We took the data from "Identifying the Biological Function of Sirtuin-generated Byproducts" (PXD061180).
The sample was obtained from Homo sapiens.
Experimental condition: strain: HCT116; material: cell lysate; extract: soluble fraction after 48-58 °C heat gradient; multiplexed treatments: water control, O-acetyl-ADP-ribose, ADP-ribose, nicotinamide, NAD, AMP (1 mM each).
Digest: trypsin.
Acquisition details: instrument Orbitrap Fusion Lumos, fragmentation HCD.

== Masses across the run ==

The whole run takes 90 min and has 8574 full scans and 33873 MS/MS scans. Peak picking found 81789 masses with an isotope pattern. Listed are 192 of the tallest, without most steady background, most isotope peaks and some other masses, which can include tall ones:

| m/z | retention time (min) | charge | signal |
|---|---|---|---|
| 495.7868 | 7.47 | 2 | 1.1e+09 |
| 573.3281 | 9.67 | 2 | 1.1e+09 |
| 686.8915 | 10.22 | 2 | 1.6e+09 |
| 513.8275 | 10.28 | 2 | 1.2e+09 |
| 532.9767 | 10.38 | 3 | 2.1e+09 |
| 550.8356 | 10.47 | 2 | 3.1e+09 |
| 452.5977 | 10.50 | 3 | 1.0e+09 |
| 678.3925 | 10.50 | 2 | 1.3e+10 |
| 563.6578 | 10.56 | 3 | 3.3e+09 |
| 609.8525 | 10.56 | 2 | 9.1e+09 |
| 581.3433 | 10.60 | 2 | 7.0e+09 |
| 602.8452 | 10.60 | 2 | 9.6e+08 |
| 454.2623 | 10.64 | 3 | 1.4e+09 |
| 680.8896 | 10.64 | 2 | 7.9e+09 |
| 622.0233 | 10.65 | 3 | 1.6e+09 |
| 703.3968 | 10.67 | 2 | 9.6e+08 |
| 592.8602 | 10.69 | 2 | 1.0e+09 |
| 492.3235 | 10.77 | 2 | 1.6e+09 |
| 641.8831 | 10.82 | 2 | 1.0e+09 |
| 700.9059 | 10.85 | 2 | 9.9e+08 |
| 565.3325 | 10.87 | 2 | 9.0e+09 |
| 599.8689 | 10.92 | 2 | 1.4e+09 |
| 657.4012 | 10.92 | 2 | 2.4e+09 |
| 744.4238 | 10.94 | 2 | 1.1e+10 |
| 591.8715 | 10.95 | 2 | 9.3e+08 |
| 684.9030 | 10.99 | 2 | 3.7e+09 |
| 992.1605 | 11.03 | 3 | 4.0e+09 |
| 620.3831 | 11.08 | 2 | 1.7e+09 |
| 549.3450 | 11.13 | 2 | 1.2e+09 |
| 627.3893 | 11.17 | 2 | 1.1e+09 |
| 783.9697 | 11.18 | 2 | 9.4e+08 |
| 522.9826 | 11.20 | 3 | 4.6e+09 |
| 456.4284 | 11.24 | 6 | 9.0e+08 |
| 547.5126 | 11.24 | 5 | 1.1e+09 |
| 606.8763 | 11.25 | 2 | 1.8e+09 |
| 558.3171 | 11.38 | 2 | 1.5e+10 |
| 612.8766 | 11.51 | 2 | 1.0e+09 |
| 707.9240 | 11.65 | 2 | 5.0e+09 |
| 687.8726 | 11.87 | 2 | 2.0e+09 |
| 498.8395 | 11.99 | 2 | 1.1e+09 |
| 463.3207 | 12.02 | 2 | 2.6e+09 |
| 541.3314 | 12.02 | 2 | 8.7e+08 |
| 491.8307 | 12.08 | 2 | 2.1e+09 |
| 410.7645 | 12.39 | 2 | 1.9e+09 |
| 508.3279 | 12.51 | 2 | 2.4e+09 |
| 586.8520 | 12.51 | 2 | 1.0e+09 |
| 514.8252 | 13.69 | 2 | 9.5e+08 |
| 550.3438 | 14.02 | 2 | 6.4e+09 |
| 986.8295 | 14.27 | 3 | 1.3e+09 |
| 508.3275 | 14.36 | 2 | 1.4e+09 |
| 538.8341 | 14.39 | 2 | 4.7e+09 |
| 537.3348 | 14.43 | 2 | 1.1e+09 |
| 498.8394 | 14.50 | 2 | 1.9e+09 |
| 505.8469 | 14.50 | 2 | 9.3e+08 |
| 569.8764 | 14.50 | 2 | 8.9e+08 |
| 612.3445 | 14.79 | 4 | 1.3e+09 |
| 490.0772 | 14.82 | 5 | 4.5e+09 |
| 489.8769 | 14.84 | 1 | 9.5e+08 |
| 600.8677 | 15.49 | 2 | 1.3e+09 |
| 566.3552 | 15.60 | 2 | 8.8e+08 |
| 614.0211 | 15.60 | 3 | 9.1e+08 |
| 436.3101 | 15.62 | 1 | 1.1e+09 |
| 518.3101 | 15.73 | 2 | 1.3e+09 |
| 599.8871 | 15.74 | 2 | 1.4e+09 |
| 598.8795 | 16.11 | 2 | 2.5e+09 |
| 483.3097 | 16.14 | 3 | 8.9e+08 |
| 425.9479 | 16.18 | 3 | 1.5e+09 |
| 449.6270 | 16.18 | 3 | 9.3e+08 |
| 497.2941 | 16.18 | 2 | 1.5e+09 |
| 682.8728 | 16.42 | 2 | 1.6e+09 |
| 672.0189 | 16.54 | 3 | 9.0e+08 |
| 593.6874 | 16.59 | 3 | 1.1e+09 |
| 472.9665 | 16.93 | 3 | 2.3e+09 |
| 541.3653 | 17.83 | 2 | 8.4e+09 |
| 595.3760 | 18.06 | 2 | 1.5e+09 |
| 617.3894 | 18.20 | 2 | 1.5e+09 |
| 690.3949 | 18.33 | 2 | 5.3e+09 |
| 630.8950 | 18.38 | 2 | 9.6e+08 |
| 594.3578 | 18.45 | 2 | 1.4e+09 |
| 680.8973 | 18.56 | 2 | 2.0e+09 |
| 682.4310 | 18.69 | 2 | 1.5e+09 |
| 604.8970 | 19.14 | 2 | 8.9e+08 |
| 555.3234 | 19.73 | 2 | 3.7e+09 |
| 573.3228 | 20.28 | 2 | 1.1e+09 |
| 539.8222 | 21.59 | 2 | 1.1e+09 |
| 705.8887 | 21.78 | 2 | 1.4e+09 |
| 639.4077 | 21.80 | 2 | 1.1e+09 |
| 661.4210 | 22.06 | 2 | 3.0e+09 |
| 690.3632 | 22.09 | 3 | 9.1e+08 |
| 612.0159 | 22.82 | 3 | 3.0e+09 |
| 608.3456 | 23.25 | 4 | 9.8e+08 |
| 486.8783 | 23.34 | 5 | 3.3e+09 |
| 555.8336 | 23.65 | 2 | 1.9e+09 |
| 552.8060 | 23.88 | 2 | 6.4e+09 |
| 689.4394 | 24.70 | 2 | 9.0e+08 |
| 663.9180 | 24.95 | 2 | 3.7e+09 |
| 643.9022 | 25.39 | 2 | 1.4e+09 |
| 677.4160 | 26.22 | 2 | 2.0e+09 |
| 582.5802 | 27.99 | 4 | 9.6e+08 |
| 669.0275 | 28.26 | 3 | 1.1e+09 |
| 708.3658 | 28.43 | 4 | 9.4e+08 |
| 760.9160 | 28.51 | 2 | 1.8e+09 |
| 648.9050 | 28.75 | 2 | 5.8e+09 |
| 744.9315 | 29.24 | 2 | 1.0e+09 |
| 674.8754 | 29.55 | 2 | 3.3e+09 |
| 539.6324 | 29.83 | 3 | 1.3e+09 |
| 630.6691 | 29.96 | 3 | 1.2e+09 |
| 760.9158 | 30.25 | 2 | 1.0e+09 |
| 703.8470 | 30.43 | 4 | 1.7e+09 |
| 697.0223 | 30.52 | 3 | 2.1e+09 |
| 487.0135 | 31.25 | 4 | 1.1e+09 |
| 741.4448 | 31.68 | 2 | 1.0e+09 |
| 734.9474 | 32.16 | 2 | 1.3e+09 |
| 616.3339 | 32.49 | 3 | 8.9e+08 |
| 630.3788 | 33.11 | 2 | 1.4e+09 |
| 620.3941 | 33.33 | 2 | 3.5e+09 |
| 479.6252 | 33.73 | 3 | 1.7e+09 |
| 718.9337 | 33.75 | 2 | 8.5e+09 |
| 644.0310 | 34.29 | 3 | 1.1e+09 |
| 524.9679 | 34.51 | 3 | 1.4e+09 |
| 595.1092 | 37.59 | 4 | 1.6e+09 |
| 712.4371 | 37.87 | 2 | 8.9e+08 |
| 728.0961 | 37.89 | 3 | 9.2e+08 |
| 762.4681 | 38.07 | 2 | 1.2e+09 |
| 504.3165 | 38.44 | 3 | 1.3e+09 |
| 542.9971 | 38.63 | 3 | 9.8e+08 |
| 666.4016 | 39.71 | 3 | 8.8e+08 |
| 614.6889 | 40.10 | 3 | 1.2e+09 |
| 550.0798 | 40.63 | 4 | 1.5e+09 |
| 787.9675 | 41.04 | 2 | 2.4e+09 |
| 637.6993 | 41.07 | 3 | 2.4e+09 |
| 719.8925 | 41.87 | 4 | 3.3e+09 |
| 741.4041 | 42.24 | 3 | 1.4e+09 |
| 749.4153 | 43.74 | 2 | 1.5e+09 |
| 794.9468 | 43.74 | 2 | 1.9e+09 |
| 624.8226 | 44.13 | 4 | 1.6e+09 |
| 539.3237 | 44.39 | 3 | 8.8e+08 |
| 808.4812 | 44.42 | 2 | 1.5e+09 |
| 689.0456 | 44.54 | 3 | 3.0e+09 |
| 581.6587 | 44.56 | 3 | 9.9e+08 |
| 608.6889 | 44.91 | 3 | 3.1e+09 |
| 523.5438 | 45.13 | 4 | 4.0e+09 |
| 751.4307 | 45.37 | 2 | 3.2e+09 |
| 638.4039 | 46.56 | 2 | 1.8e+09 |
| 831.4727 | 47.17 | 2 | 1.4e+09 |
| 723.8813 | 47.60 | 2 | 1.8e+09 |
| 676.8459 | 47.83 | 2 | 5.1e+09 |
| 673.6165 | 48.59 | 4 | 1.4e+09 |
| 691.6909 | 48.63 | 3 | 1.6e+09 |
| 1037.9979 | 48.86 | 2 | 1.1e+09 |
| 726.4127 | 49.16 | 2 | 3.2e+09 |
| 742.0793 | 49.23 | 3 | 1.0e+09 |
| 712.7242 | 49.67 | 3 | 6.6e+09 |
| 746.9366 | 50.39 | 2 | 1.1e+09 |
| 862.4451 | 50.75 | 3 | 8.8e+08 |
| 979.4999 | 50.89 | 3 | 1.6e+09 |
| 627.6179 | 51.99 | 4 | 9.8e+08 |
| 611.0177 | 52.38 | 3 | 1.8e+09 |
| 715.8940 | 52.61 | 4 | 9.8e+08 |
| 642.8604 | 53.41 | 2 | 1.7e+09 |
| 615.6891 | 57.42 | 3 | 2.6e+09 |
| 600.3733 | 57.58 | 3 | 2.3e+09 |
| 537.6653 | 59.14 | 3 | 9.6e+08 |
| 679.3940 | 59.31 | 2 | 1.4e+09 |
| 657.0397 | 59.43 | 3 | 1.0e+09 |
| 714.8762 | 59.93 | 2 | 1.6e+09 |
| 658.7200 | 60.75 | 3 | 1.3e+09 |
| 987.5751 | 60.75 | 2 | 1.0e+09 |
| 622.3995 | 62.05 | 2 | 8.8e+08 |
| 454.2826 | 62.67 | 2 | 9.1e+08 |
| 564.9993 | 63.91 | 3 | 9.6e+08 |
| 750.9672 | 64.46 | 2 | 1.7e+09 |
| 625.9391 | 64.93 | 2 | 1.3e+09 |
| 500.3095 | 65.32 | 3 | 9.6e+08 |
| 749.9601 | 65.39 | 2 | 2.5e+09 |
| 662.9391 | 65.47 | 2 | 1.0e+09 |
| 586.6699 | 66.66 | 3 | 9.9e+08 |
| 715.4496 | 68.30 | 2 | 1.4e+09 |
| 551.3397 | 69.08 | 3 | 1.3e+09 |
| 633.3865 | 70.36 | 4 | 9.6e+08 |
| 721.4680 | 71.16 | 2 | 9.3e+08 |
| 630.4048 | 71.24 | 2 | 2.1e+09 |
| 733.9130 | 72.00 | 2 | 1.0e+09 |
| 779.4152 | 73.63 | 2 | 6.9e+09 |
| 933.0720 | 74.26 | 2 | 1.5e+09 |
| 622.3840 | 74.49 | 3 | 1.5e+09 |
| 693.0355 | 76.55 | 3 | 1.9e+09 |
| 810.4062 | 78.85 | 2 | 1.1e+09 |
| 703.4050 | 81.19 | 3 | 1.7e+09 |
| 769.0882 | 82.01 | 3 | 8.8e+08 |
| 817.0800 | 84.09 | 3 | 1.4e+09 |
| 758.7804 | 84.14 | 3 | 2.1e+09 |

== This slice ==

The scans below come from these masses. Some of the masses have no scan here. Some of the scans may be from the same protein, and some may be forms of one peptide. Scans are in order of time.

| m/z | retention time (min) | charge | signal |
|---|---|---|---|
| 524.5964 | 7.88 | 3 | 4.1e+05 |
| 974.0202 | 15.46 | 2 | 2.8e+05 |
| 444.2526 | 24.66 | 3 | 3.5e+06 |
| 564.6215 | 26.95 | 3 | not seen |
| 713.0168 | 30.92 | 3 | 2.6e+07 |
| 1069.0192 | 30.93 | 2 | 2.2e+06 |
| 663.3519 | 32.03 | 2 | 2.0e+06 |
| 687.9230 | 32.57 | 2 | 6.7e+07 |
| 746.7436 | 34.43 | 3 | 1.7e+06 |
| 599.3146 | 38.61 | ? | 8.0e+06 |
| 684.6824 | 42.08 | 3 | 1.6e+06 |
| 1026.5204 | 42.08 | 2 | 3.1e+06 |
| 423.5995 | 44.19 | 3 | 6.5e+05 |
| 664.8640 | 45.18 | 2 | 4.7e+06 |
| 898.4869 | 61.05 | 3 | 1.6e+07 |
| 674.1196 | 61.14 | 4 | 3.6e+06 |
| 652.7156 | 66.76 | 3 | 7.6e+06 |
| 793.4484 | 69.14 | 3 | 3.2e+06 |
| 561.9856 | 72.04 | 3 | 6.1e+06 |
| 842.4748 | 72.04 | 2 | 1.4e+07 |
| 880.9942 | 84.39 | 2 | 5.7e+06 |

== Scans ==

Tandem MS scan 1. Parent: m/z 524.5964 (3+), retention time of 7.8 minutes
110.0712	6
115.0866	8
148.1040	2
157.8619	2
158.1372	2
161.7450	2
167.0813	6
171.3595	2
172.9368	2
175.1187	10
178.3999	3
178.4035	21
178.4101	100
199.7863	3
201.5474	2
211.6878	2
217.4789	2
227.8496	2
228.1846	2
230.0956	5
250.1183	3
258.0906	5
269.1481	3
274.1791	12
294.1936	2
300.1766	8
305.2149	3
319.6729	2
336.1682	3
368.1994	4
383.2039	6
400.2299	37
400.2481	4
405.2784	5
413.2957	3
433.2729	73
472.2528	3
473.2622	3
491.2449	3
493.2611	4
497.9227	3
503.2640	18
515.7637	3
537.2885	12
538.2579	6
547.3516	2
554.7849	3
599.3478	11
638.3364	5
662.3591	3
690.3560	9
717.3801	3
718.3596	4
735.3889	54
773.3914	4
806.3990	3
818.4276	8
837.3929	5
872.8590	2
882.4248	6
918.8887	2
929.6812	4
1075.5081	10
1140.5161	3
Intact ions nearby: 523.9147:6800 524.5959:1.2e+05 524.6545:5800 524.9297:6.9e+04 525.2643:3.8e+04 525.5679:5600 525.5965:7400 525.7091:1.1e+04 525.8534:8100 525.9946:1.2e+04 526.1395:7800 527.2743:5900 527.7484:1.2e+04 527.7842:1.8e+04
Fragment assignments:
110.0712 → imm(H)
175.1187 → y1
230.0956 → int. PC(cam)-CO
258.0906 → int. PC(cam)
269.1481 → y4 2+
305.2149 → tag ion
319.6729 → y5 2+
336.1682 → int. PTH
368.1994 → y6 2+
383.2039 → y3-NH3
400.2299 → y3
405.2784 → a1
433.2729 → b1
503.2640 → precursor-CH4SO 3+
537.2885 → y4
638.3364 → y5
662.3591 → a3
690.3560 → b3
717.3801 → y6-H2O
718.3596 → y6-NH3
735.3889 → y6
773.3914 → b4-CH4SO
818.4276 → y7-CH4SO
837.3929 → b4
882.4248 → y7
1075.5081 → y9-CH4SO
Peptide: (tmtpro)-QPC(cam)M(ox)PTHPQR - 0.99

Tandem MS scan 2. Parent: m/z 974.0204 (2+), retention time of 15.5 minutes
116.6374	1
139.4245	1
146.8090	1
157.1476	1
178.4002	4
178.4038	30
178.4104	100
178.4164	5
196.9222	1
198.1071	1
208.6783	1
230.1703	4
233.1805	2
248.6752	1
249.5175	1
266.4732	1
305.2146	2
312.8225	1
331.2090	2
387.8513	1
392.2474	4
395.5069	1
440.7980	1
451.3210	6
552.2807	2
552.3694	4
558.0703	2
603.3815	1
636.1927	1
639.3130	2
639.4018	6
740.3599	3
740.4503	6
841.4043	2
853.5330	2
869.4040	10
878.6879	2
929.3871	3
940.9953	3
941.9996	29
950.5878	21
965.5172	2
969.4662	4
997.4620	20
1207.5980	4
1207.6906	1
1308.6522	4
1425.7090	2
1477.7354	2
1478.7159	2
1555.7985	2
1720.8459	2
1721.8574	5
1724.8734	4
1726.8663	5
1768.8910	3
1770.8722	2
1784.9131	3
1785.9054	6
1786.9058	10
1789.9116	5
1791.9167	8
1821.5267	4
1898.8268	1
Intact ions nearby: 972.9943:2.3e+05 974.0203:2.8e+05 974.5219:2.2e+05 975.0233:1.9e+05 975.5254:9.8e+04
Fragment assignments:
305.2146 → tag ion
392.2474 → b1
451.3210 → y1
552.2807 → b2
552.3694 → y2
639.3130 → b3
639.4018 → y3
740.3599 → b4
740.4503 → y4
841.4043 → a5
853.5330 → y5
869.4040 → b5
950.5878 → y6
965.5172 → precursor-NH3 2+
969.4662 → a6
997.4620 → b6
1207.5980 → b8
1207.6906 → y8
1308.6522 → b9
1478.7159 → b11-H2O
1555.7985 → y11
Peptide: (tmtpro)-SC(cam)STEQPLTSTK(tmtpro) - 0.99

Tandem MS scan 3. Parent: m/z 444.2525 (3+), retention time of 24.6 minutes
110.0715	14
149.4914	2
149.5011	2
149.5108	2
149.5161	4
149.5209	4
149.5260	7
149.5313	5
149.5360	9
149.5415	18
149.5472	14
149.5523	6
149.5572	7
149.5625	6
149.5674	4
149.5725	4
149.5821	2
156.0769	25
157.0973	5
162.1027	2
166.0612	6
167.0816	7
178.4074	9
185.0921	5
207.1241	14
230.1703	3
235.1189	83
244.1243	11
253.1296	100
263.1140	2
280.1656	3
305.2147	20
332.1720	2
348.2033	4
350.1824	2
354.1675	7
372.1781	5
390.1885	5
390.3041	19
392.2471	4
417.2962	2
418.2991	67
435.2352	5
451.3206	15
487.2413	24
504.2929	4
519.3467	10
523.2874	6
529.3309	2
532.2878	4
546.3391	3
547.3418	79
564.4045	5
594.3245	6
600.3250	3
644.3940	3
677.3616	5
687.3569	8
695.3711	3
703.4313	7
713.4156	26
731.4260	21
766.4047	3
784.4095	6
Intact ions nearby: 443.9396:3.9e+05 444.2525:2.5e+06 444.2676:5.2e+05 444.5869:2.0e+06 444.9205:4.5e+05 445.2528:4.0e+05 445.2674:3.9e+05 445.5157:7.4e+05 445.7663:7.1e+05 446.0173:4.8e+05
Fragment assignments:
110.0715 → imm(H)
156.0769 → y1
157.0973 → int. PS-CO
167.0816 → int. PS-H2O
185.0921 → int. PS
235.1189 → y2-H2O
244.1243 → y4 2+
253.1296 → y2
305.2147 → tag ion
332.1720 → int. PHP
348.2033 → int. LPH
372.1781 → y3-H2O
390.1885 → y3
390.3041 → a1
418.2991 → b1
435.2352 → int. SLPH
487.2413 → y4
519.3467 → a2
529.3309 → b2-H2O
532.2878 → int. PSLPH
547.3418 → b2
600.3250 → y5
644.3940 → b3
687.3569 → y6
703.4313 → a4
713.4156 → b4-H2O
731.4260 → b4
766.4047 → y7-H2O
784.4095 → y7
Peptide: (tmtpro)-LEPSLPHPH - 0.99

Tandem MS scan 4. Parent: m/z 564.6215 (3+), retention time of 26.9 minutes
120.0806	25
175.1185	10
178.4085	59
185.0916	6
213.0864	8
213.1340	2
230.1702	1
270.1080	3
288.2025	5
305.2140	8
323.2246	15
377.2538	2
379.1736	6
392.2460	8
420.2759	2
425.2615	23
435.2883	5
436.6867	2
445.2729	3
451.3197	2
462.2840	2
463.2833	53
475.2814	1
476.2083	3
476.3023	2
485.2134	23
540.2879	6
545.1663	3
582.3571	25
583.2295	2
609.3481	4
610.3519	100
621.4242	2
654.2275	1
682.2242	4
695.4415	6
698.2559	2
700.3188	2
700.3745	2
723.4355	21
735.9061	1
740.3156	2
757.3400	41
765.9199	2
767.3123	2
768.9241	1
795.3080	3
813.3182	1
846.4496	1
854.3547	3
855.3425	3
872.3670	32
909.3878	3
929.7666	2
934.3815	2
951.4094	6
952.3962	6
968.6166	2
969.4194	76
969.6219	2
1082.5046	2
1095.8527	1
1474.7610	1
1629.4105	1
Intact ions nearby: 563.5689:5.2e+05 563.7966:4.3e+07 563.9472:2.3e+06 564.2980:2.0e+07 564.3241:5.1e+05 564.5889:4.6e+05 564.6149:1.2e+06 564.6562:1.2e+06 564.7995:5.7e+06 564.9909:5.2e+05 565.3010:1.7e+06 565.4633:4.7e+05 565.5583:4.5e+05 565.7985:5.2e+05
Fragment assignments:
120.0806 → imm(F)
175.1185 → y1
185.0916 → int. PD-CO
213.0864 → int. PD
213.1340 → y3 2+
270.1080 → int. PDG
288.2025 → y2
305.2140 → tag ion
379.1736 → y6 2+
392.2460 → b1
425.2615 → y3
435.2883 → a2
436.6867 → y7 2+
445.2729 → b2-H2O
463.2833 → b2
476.2083 → y8-H2O 2+
485.2134 → y8 2+
540.2879 → y4
545.1663 → int. PDGC(cam)D
582.3571 → a3
610.3519 → b3
682.2242 → int. PDGC(cam)DH
695.4415 → a4
700.3188 → y5
723.4355 → b4
740.3156 → y6-NH3
757.3400 → y6
854.3547 → y7-H2O
855.3425 → y7-NH3
872.3670 → y7
951.4094 → y8-H2O
952.3962 → y8-NH3
969.4194 → y8
1082.5046 → y9
Peptide: (tmtpro)-SAFLPDGC(cam)DHLR - 0.99

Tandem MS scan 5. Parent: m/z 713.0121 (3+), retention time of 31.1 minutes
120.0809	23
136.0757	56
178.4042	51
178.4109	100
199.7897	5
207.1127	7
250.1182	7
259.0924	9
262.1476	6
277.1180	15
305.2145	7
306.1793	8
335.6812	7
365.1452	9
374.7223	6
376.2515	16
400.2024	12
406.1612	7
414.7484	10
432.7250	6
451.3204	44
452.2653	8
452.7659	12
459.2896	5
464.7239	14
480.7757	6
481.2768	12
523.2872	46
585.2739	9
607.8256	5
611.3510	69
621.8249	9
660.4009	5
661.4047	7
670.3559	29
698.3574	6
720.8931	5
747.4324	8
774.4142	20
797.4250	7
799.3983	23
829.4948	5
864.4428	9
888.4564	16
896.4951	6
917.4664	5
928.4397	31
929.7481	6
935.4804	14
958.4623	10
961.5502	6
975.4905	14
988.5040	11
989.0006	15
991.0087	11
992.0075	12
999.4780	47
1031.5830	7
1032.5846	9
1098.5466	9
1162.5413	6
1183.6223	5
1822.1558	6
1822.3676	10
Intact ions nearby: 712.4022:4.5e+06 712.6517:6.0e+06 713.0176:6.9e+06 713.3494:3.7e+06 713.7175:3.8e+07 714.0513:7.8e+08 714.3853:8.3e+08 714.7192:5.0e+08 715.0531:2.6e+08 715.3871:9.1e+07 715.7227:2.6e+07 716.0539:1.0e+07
Fragment assignments:
120.0809 → imm(F)
136.0757 → imm(Y)
259.0924 → int. EE
277.1180 → int. FE
305.2145 → tag ion
306.1793 → y2 2+
365.1452 → int. YSN
376.2515 → b1
406.1612 → int. FEE
451.3204 → y1
459.2896 → b2-CH4SO
523.2872 → b2
611.3510 → y2
670.3559 → b3
774.4142 → y3
799.3983 → b4
864.4428 → b5-CH4SO
888.4564 → y4
928.4397 → b5
935.4804 → b6-CH4SO
958.4623 → y5-NH3
975.4905 → y5
999.4780 → b6
1098.5466 → b7-CH4SO
1162.5413 → b7
Peptide: (tmtpro)-AM(ox)FEEAYSNYC(cam)K(tmtpro) - 0.99

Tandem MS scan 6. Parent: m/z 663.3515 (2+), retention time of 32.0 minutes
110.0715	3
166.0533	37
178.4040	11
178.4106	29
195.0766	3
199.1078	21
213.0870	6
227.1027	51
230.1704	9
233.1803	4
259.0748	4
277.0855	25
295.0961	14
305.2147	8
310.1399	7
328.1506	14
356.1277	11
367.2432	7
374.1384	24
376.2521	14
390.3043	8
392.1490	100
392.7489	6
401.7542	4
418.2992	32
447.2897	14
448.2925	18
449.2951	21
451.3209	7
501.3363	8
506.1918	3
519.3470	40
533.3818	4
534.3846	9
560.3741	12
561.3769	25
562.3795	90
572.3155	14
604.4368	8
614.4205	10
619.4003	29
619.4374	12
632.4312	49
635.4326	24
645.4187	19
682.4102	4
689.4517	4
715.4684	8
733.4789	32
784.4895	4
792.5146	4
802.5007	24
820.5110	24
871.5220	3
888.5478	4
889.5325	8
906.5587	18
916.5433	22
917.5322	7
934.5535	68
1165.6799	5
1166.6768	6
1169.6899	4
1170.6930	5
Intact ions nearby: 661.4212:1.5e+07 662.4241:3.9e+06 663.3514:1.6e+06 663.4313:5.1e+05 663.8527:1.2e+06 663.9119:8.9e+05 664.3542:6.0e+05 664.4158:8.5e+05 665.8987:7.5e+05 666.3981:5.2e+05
Fragment assignments:
166.0533 → y1
199.1078 → int. PE-CO
227.1027 → int. PE
277.0855 → y2-H2O
295.0961 → y2
305.2147 → tag ion
328.1506 → y3-CH4SO
374.1384 → y3-H2O
390.3043 → a1
392.1490 → y3
418.2992 → b1
501.3363 → b2-H2O
506.1918 → y4
519.3470 → b2
604.4368 → a3
614.4205 → b3-H2O
632.4312 → b3
715.4684 → b4-H2O
733.4789 → b4
792.5146 → a5
802.5007 → b5-H2O
820.5110 → b5
906.5587 → a6
916.5433 → b6-H2O
917.5322 → b6-NH3
934.5535 → b6
Peptide: (tmtpro)-LTITSNPEM(ox) - 0.99

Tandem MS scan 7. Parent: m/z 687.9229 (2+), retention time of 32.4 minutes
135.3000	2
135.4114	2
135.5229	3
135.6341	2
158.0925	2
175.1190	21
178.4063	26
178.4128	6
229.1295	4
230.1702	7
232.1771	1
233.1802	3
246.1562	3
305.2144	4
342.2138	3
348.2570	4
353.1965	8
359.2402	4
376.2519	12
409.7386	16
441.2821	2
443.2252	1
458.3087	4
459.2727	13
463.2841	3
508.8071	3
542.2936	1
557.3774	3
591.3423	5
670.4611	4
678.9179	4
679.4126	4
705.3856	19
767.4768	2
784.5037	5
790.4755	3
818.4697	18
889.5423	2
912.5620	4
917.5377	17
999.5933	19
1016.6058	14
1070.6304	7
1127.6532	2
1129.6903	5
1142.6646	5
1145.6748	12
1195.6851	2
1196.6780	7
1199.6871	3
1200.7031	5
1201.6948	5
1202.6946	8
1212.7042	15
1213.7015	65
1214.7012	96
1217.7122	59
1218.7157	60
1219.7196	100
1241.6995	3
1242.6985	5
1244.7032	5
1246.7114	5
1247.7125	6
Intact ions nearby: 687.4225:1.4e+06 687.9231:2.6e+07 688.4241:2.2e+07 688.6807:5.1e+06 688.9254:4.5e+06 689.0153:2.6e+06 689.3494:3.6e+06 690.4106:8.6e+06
Fragment assignments:
158.0925 → y1-NH3
175.1190 → y1
229.1295 → y2-NH3
246.1562 → y2
305.2144 → tag ion
342.2138 → y3-NH3
348.2570 → a1
359.2402 → y3
376.2519 → b1
441.2821 → y4-NH3
443.2252 → int. SQNL
458.3087 → y4
463.2841 → b2
557.3774 → y5
591.3423 → b3
670.4611 → y6
678.9179 → precursor-H2O 2+
679.4126 → precursor-NH3 2+
705.3856 → b4
767.4768 → y7-NH3
784.5037 → y7
790.4755 → a5
818.4697 → b5
889.5423 → a6
912.5620 → y8
917.5377 → b6
999.5933 → y9
1016.6058 → b7
1129.6903 → b8
Peptide: (tmtpro)-ASQNLVVLAR - 0.99

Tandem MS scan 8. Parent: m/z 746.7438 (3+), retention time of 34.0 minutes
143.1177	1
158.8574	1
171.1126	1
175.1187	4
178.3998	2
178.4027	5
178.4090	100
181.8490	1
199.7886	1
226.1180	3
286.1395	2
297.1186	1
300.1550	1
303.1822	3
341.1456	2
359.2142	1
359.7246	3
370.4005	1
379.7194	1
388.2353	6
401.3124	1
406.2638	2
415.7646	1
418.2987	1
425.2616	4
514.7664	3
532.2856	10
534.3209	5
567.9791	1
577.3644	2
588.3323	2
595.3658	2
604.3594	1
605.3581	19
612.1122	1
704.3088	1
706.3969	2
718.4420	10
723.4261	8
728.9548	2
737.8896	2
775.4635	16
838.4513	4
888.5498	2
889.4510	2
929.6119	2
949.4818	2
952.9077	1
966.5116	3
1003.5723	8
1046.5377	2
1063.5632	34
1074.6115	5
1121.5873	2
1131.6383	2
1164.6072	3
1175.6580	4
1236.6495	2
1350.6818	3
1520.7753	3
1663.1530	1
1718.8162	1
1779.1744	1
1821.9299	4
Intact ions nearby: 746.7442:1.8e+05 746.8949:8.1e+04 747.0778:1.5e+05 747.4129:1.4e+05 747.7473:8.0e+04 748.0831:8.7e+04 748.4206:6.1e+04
Fragment assignments:
143.1177 → int. LG-CO
171.1126 → int. LG
175.1187 → y1
226.1180 → int. PQ
286.1395 → int. GLD
300.1550 → int. LDA
341.1456 → int. PQD
406.2638 → b1
425.2616 → y3
532.2856 → y9 2+
534.3209 → b2
577.3644 → a3
588.3323 → b3-NH3
595.3658 → y5
605.3581 → b3
706.3969 → y6-NH3
718.4420 → b4
723.4261 → y6
775.4635 → b5
838.4513 → y7
888.5498 → b6
949.4818 → y8-NH3
966.5116 → y8
1003.5723 → b7
1046.5377 → y9-NH3
1063.5632 → y9
1074.6115 → b8
1164.6072 → y10
1175.6580 → b9
1350.6818 → y12
1520.7753 → y14
Peptide: (tmtpro)-TQALGLDATPQDQAVLHR - 0.99

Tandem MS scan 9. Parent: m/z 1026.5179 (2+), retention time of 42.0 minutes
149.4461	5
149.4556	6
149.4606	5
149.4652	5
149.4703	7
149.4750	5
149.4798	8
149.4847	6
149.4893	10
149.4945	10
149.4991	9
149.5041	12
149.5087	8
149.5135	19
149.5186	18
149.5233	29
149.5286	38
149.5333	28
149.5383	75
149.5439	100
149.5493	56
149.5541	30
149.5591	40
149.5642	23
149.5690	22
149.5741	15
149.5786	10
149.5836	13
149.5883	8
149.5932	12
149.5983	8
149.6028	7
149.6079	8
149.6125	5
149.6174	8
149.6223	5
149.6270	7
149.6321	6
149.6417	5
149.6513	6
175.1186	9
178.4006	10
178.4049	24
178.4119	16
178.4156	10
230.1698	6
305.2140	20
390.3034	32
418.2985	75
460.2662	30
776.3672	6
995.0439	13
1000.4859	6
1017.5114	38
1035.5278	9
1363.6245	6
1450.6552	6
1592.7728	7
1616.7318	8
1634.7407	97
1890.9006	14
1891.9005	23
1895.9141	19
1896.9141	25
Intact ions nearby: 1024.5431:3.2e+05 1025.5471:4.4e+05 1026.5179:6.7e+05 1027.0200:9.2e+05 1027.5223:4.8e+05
Fragment assignments:
175.1186 → y1
305.2140 → tag ion
390.3034 → a1
418.2985 → b1
460.2662 → y3
776.3672 → y7
1000.4859 → y9-NH3
1017.5114 → y9
1035.5278 → b8
1363.6245 → y13
1450.6552 → y14
1592.7728 → b14
1616.7318 → y16-H2O
1634.7407 → y16
Peptide: (tmtpro)-LPSSSSGDQLGSGDWVR - 0.90

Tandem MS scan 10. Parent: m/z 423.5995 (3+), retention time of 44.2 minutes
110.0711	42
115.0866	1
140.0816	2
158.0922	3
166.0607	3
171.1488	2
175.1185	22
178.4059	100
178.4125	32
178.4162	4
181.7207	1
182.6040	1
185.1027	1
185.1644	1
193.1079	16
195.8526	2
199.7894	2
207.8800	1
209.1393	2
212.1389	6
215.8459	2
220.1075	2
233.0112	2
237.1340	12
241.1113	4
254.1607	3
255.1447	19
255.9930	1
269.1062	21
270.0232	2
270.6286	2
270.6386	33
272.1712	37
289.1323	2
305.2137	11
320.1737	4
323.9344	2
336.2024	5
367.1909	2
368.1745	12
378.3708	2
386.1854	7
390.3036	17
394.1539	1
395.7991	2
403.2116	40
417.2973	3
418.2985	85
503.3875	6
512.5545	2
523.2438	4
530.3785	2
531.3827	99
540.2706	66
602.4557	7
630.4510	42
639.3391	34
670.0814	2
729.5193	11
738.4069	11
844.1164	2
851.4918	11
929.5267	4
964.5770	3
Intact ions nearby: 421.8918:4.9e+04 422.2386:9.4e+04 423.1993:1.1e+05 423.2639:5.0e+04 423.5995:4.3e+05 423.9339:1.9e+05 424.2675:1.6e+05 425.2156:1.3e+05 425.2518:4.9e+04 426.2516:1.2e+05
Fragment assignments:
110.0711 → imm(H)
158.0922 → y1-NH3
175.1185 → y1
209.1393 → int. VH-CO
237.1340 → int. VH
241.1113 → int. HM-CO
254.1607 → y2-H2O
255.1447 → y2-NH3
269.1062 → int. HM
270.6386 → y4 2+
272.1712 → y2
305.2137 → tag ion
320.1737 → y5 2+
336.2024 → int. VVH
368.1745 → int. VHM
386.1854 → y3-NH3
390.3036 → a1
403.2116 → y3
418.2985 → b1
503.3875 → a2
523.2438 → y4-NH3
531.3827 → b2
540.2706 → y4
602.4557 → a3
630.4510 → b3
639.3391 → y5
729.5193 → b4
738.4069 → y6
851.4918 → y7
Peptide: (tmtpro)-LLVVHMPR - 0.99

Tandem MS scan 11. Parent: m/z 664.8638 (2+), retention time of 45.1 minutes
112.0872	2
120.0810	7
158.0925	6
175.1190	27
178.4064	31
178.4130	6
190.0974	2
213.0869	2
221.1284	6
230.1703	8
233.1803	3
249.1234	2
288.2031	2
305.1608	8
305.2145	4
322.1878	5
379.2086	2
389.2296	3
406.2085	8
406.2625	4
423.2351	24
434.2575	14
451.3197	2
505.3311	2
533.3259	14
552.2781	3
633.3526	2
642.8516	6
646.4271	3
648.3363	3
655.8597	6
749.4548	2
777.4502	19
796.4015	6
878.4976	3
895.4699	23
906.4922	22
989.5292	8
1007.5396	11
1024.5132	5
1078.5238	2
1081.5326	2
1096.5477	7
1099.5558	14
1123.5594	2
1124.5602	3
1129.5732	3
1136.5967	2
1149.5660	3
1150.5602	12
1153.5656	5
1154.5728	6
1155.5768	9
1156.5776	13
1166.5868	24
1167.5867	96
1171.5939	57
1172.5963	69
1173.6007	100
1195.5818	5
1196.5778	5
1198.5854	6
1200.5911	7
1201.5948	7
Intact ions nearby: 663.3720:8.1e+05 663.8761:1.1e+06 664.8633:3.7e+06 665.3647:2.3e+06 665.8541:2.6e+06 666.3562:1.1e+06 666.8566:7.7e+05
Fragment assignments:
112.0872 → imm(R-NH3)
120.0810 → imm(F)
158.0925 → y1-NH3
175.1190 → y1
305.1608 → y2-NH3
305.2145 → tag ion
322.1878 → y2
406.2085 → y3-NH3
406.2625 → a1
423.2351 → y3
434.2575 → b1
505.3311 → a2
533.3259 → b2
552.2781 → y4
648.3363 → y5-NH3
655.8597 → precursor-H2O 2+
749.4548 → a4
777.4502 → b4
796.4015 → y6
878.4976 → a5
895.4699 → y7
906.4922 → b5
989.5292 → b6-H2O
1007.5396 → b6
1136.5967 → b7-H2O
Peptide: (tmtpro)-EVMLETFR - 0.99

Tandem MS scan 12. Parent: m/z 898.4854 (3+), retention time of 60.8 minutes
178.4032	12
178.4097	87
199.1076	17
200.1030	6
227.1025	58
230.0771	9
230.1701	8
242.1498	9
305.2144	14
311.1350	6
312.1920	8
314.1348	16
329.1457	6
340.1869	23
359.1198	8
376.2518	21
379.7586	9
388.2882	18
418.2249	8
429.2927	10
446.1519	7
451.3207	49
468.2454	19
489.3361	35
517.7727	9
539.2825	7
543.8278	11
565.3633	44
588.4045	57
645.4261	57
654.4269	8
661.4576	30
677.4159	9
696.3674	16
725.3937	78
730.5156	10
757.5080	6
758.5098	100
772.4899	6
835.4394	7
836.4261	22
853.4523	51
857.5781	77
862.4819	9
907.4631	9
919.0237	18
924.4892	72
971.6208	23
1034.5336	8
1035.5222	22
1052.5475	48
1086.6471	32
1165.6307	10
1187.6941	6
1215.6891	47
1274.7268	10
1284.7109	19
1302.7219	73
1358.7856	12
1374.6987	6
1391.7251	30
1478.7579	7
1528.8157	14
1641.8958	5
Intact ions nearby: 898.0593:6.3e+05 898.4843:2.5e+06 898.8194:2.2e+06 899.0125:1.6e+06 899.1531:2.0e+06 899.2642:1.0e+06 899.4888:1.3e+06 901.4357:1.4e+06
Fragment assignments:
199.1076 → int. PE-CO
200.1030 → int. QA
227.1025 → int. PE
230.0771 → int. ND
242.1498 → int. IQ
305.2144 → tag ion
314.1348 → int. ESP
329.1457 → int. VND
340.1869 → int. PEI
359.1198 → int. NDE
376.2518 → b1
446.1519 → int. NDES
451.3207 → y1
468.2454 → int. PEIQ
489.3361 → b2
539.2825 → int. PEIQA
565.3633 → y2
588.4045 → b3
645.4261 → b4
696.3674 → y9 2+
725.3937 → y3
730.5156 → a5
758.5098 → b5
835.4394 → y4-H2O
836.4261 → y4-NH3
853.4523 → y4
857.5781 → b6
907.4631 → y5-NH3
924.4892 → y5
971.6208 → b7
1035.5222 → y6-NH3
1052.5475 → y6
1086.6471 → b8
1165.6307 → y7
1187.6941 → a9
1215.6891 → b9
1274.7268 → a10
1284.7109 → b10-H2O
1302.7219 → b10
1374.6987 → y9-NH3
1391.7251 → y9
1478.7579 → y10
1528.8157 → b12
1641.8958 → b13
Peptide: (tmtpro)-ALVGLVNDESPEIQAQC(cam)NK(tmtpro) - 0.99

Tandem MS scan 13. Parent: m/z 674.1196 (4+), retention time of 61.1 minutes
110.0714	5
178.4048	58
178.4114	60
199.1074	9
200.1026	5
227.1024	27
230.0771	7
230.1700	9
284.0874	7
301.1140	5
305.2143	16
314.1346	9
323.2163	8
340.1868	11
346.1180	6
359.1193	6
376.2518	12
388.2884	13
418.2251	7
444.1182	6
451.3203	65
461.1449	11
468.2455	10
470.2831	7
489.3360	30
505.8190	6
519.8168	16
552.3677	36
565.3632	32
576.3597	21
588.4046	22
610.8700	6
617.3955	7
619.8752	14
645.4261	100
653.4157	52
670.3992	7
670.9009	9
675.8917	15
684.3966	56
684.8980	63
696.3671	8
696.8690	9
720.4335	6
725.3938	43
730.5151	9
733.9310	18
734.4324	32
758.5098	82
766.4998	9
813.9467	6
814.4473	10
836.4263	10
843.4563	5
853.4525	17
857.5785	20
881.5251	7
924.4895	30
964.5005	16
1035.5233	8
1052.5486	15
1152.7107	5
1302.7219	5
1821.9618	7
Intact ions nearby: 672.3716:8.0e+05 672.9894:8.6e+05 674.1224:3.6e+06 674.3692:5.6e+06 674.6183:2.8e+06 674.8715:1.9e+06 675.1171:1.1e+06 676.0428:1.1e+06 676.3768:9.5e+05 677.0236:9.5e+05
The same neutral mass as scan 12, in a different charge state and at about the same time. The peaks in common include scan 12's b10, y1, y2, y3, y4, y5, y6 and y9 2+.
Fragment assignments:
199.1074 → int. PE-CO
200.1026 → int. QA
227.1024 → int. PE
230.0771 → int. ND
305.2143 → tag ion
314.1346 → int. ESP
340.1868 → int. PEI
359.1193 → int. NDE
376.2518 → b1
451.3203 → y1
468.2455 → int. PEIQ
489.3360 → b2
565.3632 → y2
588.4046 → b3
645.4261 → b4
696.3671 → y9 2+
696.8690 → y9 2+ M+1
725.3938 → y3
730.5151 → a5
758.5098 → b5
836.4263 → y4-NH3
853.4525 → y4
857.5785 → b6
924.4895 → y5
1035.5233 → y6-NH3
1052.5486 → y6
1302.7219 → b10
Peptide: (tmtpro)-ALVGLVNDESPEIQAQC(cam)NK(tmtpro) - 0.99

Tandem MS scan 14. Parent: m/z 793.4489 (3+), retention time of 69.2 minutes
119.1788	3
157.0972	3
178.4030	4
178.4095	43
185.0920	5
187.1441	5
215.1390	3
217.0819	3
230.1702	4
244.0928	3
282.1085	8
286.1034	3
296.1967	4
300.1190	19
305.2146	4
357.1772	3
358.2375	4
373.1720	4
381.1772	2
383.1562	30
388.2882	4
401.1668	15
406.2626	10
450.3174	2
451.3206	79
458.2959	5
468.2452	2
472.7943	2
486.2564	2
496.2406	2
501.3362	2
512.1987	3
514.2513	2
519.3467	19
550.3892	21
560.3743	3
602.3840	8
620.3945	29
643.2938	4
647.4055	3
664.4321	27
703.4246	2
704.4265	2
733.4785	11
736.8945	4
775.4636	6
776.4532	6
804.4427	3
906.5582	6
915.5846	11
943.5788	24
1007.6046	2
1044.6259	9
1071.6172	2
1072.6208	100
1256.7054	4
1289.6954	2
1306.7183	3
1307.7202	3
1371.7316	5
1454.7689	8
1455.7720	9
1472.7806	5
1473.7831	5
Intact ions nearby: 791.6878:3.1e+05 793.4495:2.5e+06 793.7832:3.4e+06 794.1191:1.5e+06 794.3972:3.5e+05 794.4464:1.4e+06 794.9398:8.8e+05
Fragment assignments: -
Peptide: none found

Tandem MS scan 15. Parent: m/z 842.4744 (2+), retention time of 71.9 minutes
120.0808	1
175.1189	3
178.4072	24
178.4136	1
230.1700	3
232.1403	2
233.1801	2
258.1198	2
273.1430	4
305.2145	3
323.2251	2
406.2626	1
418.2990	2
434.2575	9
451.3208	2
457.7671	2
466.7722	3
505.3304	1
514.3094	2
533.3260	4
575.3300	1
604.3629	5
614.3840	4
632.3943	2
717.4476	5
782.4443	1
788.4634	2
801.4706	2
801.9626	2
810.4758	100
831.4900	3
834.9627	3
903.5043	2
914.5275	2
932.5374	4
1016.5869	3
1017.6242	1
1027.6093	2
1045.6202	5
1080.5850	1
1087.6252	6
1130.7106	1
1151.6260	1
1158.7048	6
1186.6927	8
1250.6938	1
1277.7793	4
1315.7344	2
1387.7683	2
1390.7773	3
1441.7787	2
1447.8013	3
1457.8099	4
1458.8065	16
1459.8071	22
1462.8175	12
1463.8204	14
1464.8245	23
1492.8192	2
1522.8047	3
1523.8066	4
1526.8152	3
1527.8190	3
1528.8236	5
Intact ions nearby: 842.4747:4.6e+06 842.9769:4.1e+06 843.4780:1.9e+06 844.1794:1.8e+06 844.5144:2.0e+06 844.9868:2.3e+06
Fragment assignments:
120.0808 → imm(F)
175.1189 → y1
232.1403 → y2
305.2145 → tag ion
406.2626 → a1
434.2575 → b1
505.3304 → a2
533.3260 → b2
575.3300 → y5-CH4SO
604.3629 → b3
717.4476 → b4
810.4758 → precursor-CH4SO 2+
831.4900 → b5
903.5043 → y8-CH4SO
914.5275 → b6-H2O
932.5374 → b6
1016.5869 → y9-CH4SO
1017.6242 → a7
1027.6093 → b7-H2O
1045.6202 → b7
1080.5850 → y9
1087.6252 → y10-CH4SO
1130.7106 → a8
1151.6260 → y10
1158.7048 → b8
1186.6927 → y11-CH4SO
1250.6938 → y11
Peptide: (tmtpro)-EVALNTIIFM(ox)GR - 0.99

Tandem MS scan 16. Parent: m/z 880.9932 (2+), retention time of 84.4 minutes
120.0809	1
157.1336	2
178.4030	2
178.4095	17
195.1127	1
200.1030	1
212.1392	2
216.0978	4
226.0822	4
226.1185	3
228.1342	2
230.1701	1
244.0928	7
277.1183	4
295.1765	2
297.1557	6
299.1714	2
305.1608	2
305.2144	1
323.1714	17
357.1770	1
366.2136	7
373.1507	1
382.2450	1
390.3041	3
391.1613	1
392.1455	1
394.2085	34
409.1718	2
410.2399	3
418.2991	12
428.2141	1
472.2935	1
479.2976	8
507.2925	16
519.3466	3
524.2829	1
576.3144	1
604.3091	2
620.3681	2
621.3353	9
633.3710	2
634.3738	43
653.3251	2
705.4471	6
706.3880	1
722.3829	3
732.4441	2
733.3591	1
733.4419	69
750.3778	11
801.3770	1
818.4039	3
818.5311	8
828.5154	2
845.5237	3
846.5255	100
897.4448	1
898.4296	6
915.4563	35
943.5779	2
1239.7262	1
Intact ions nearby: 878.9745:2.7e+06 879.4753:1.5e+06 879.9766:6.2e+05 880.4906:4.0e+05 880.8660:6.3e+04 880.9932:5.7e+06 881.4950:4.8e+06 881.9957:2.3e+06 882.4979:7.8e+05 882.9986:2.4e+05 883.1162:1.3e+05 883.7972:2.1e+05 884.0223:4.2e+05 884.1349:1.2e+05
Fragment assignments:
120.0809 → imm(F)
195.1127 → int. PP
200.1030 → int. QA
216.0978 → int. NE-CO
226.0822 → int. NE-H2O
226.1185 → int. PQ
228.1342 → int. IN
244.0928 → int. NE
277.1183 → y2-H2O
297.1557 → int. PQA
299.1714 → int. AIN
305.2144 → tag ion
323.1714 → int. PPQ
357.1770 → int. INE
390.3041 → a1
391.1613 → y3-H2O
392.1455 → y3-NH3
394.2085 → int. PPQA
409.1718 → y3
410.2399 → int. PQAI
418.2991 → b1
428.2141 → int. AINE
507.2925 → int. PPQAI
519.3466 → b2
524.2829 → int. PQAIN
621.3353 → int. PPQAIN
634.3738 → b3
653.3251 → int. PQAINE
705.4471 → a4
733.4419 → b4
801.3770 → y7-NH3
818.4039 → y7
818.5311 → a5
828.5154 → b5-H2O
846.5255 → b5
897.4448 → y8-H2O
898.4296 → y8-NH3
915.4563 → y8
943.5779 → b6
1239.7262 → b9
Peptide: (tmtpro)-ITDVIPPQAINEF - 0.99

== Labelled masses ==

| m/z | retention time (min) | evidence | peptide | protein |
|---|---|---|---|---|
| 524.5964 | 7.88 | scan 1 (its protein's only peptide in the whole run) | (tmtpro)-QPC(cam)M(ox)PTHPQR | STAT1 (or a close relative) (rests on one peptide) |
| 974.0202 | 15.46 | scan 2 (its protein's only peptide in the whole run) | (tmtpro)-SC(cam)STEQPLTSTK(tmtpro) | QSER1 (rests on one peptide) |
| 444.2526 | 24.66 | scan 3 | (tmtpro)-LEPSLPHPH | IRS1 |
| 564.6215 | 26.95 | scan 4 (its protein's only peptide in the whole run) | (tmtpro)-SAFLPDGC(cam)DHLR | GEMIN5 (rests on one peptide) |
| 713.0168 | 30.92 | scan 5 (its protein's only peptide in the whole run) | (tmtpro)-AM(ox)FEEAYSNYC(cam)K(tmtpro) | COQ8A (rests on one peptide) |
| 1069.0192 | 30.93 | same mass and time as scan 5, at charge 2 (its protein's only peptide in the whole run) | (tmtpro)-AM(ox)FEEAYSNYC(cam)K(tmtpro) | COQ8A (rests on one peptide) |
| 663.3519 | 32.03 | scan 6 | (tmtpro)-LTITSNPEM(ox) | UNC45A |
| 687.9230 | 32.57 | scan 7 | (tmtpro)-ASQNLVVLAR | UNC45A |
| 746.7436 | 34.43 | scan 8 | (tmtpro)-TQALGLDATPQDQAVLHR | UNC45A |
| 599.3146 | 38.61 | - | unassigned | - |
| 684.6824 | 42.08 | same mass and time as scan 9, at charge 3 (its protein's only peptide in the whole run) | (tmtpro)-LPSSSSGDQLGSGDWVR | SGCB (rests on one peptide) |
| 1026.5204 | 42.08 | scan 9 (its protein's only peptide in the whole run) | (tmtpro)-LPSSSSGDQLGSGDWVR | SGCB (rests on one peptide) |
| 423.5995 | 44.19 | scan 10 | (tmtpro)-LLVVHMPR | SERPINC1 of Bos taurus, a contaminant |
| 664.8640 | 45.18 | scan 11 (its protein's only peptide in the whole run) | (tmtpro)-EVMLETFR | ZNF440 (or a close relative) (rests on one peptide) |
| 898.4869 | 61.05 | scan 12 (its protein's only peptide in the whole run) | (tmtpro)-ALVGLVNDESPEIQAQC(cam)NK(tmtpro) | TTI1 (rests on one peptide) |
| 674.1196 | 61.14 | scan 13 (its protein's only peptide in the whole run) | (tmtpro)-ALVGLVNDESPEIQAQC(cam)NK(tmtpro) | TTI1 (rests on one peptide) |
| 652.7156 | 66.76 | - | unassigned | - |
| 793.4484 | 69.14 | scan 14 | unassigned | - |
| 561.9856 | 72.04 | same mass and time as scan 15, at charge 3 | (tmtpro)-EVALNTIIFM(ox)GR | SERPINC1 of Bos taurus, a contaminant |
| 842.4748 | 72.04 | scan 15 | (tmtpro)-EVALNTIIFM(ox)GR | SERPINC1 of Bos taurus, a contaminant |
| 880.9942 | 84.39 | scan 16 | (tmtpro)-ITDVIPPQAINEF | SERPINC1 of Bos taurus, a contaminant |

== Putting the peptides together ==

- Scans 6, 7 and 8: 3 peptides of Protein unc-45 homolog A (UNC45A, Q9H3U1). These scans cover residues 45-62, 174-183 and 715-723 of its 944 residues.
- Scans 10, 15 and 16: 3 peptides of Antithrombin-III (SERPINC1, P41361, Bos taurus), a common contaminant. These scans cover residues 231-243, 348-355 and 447-458 of its 465 residues.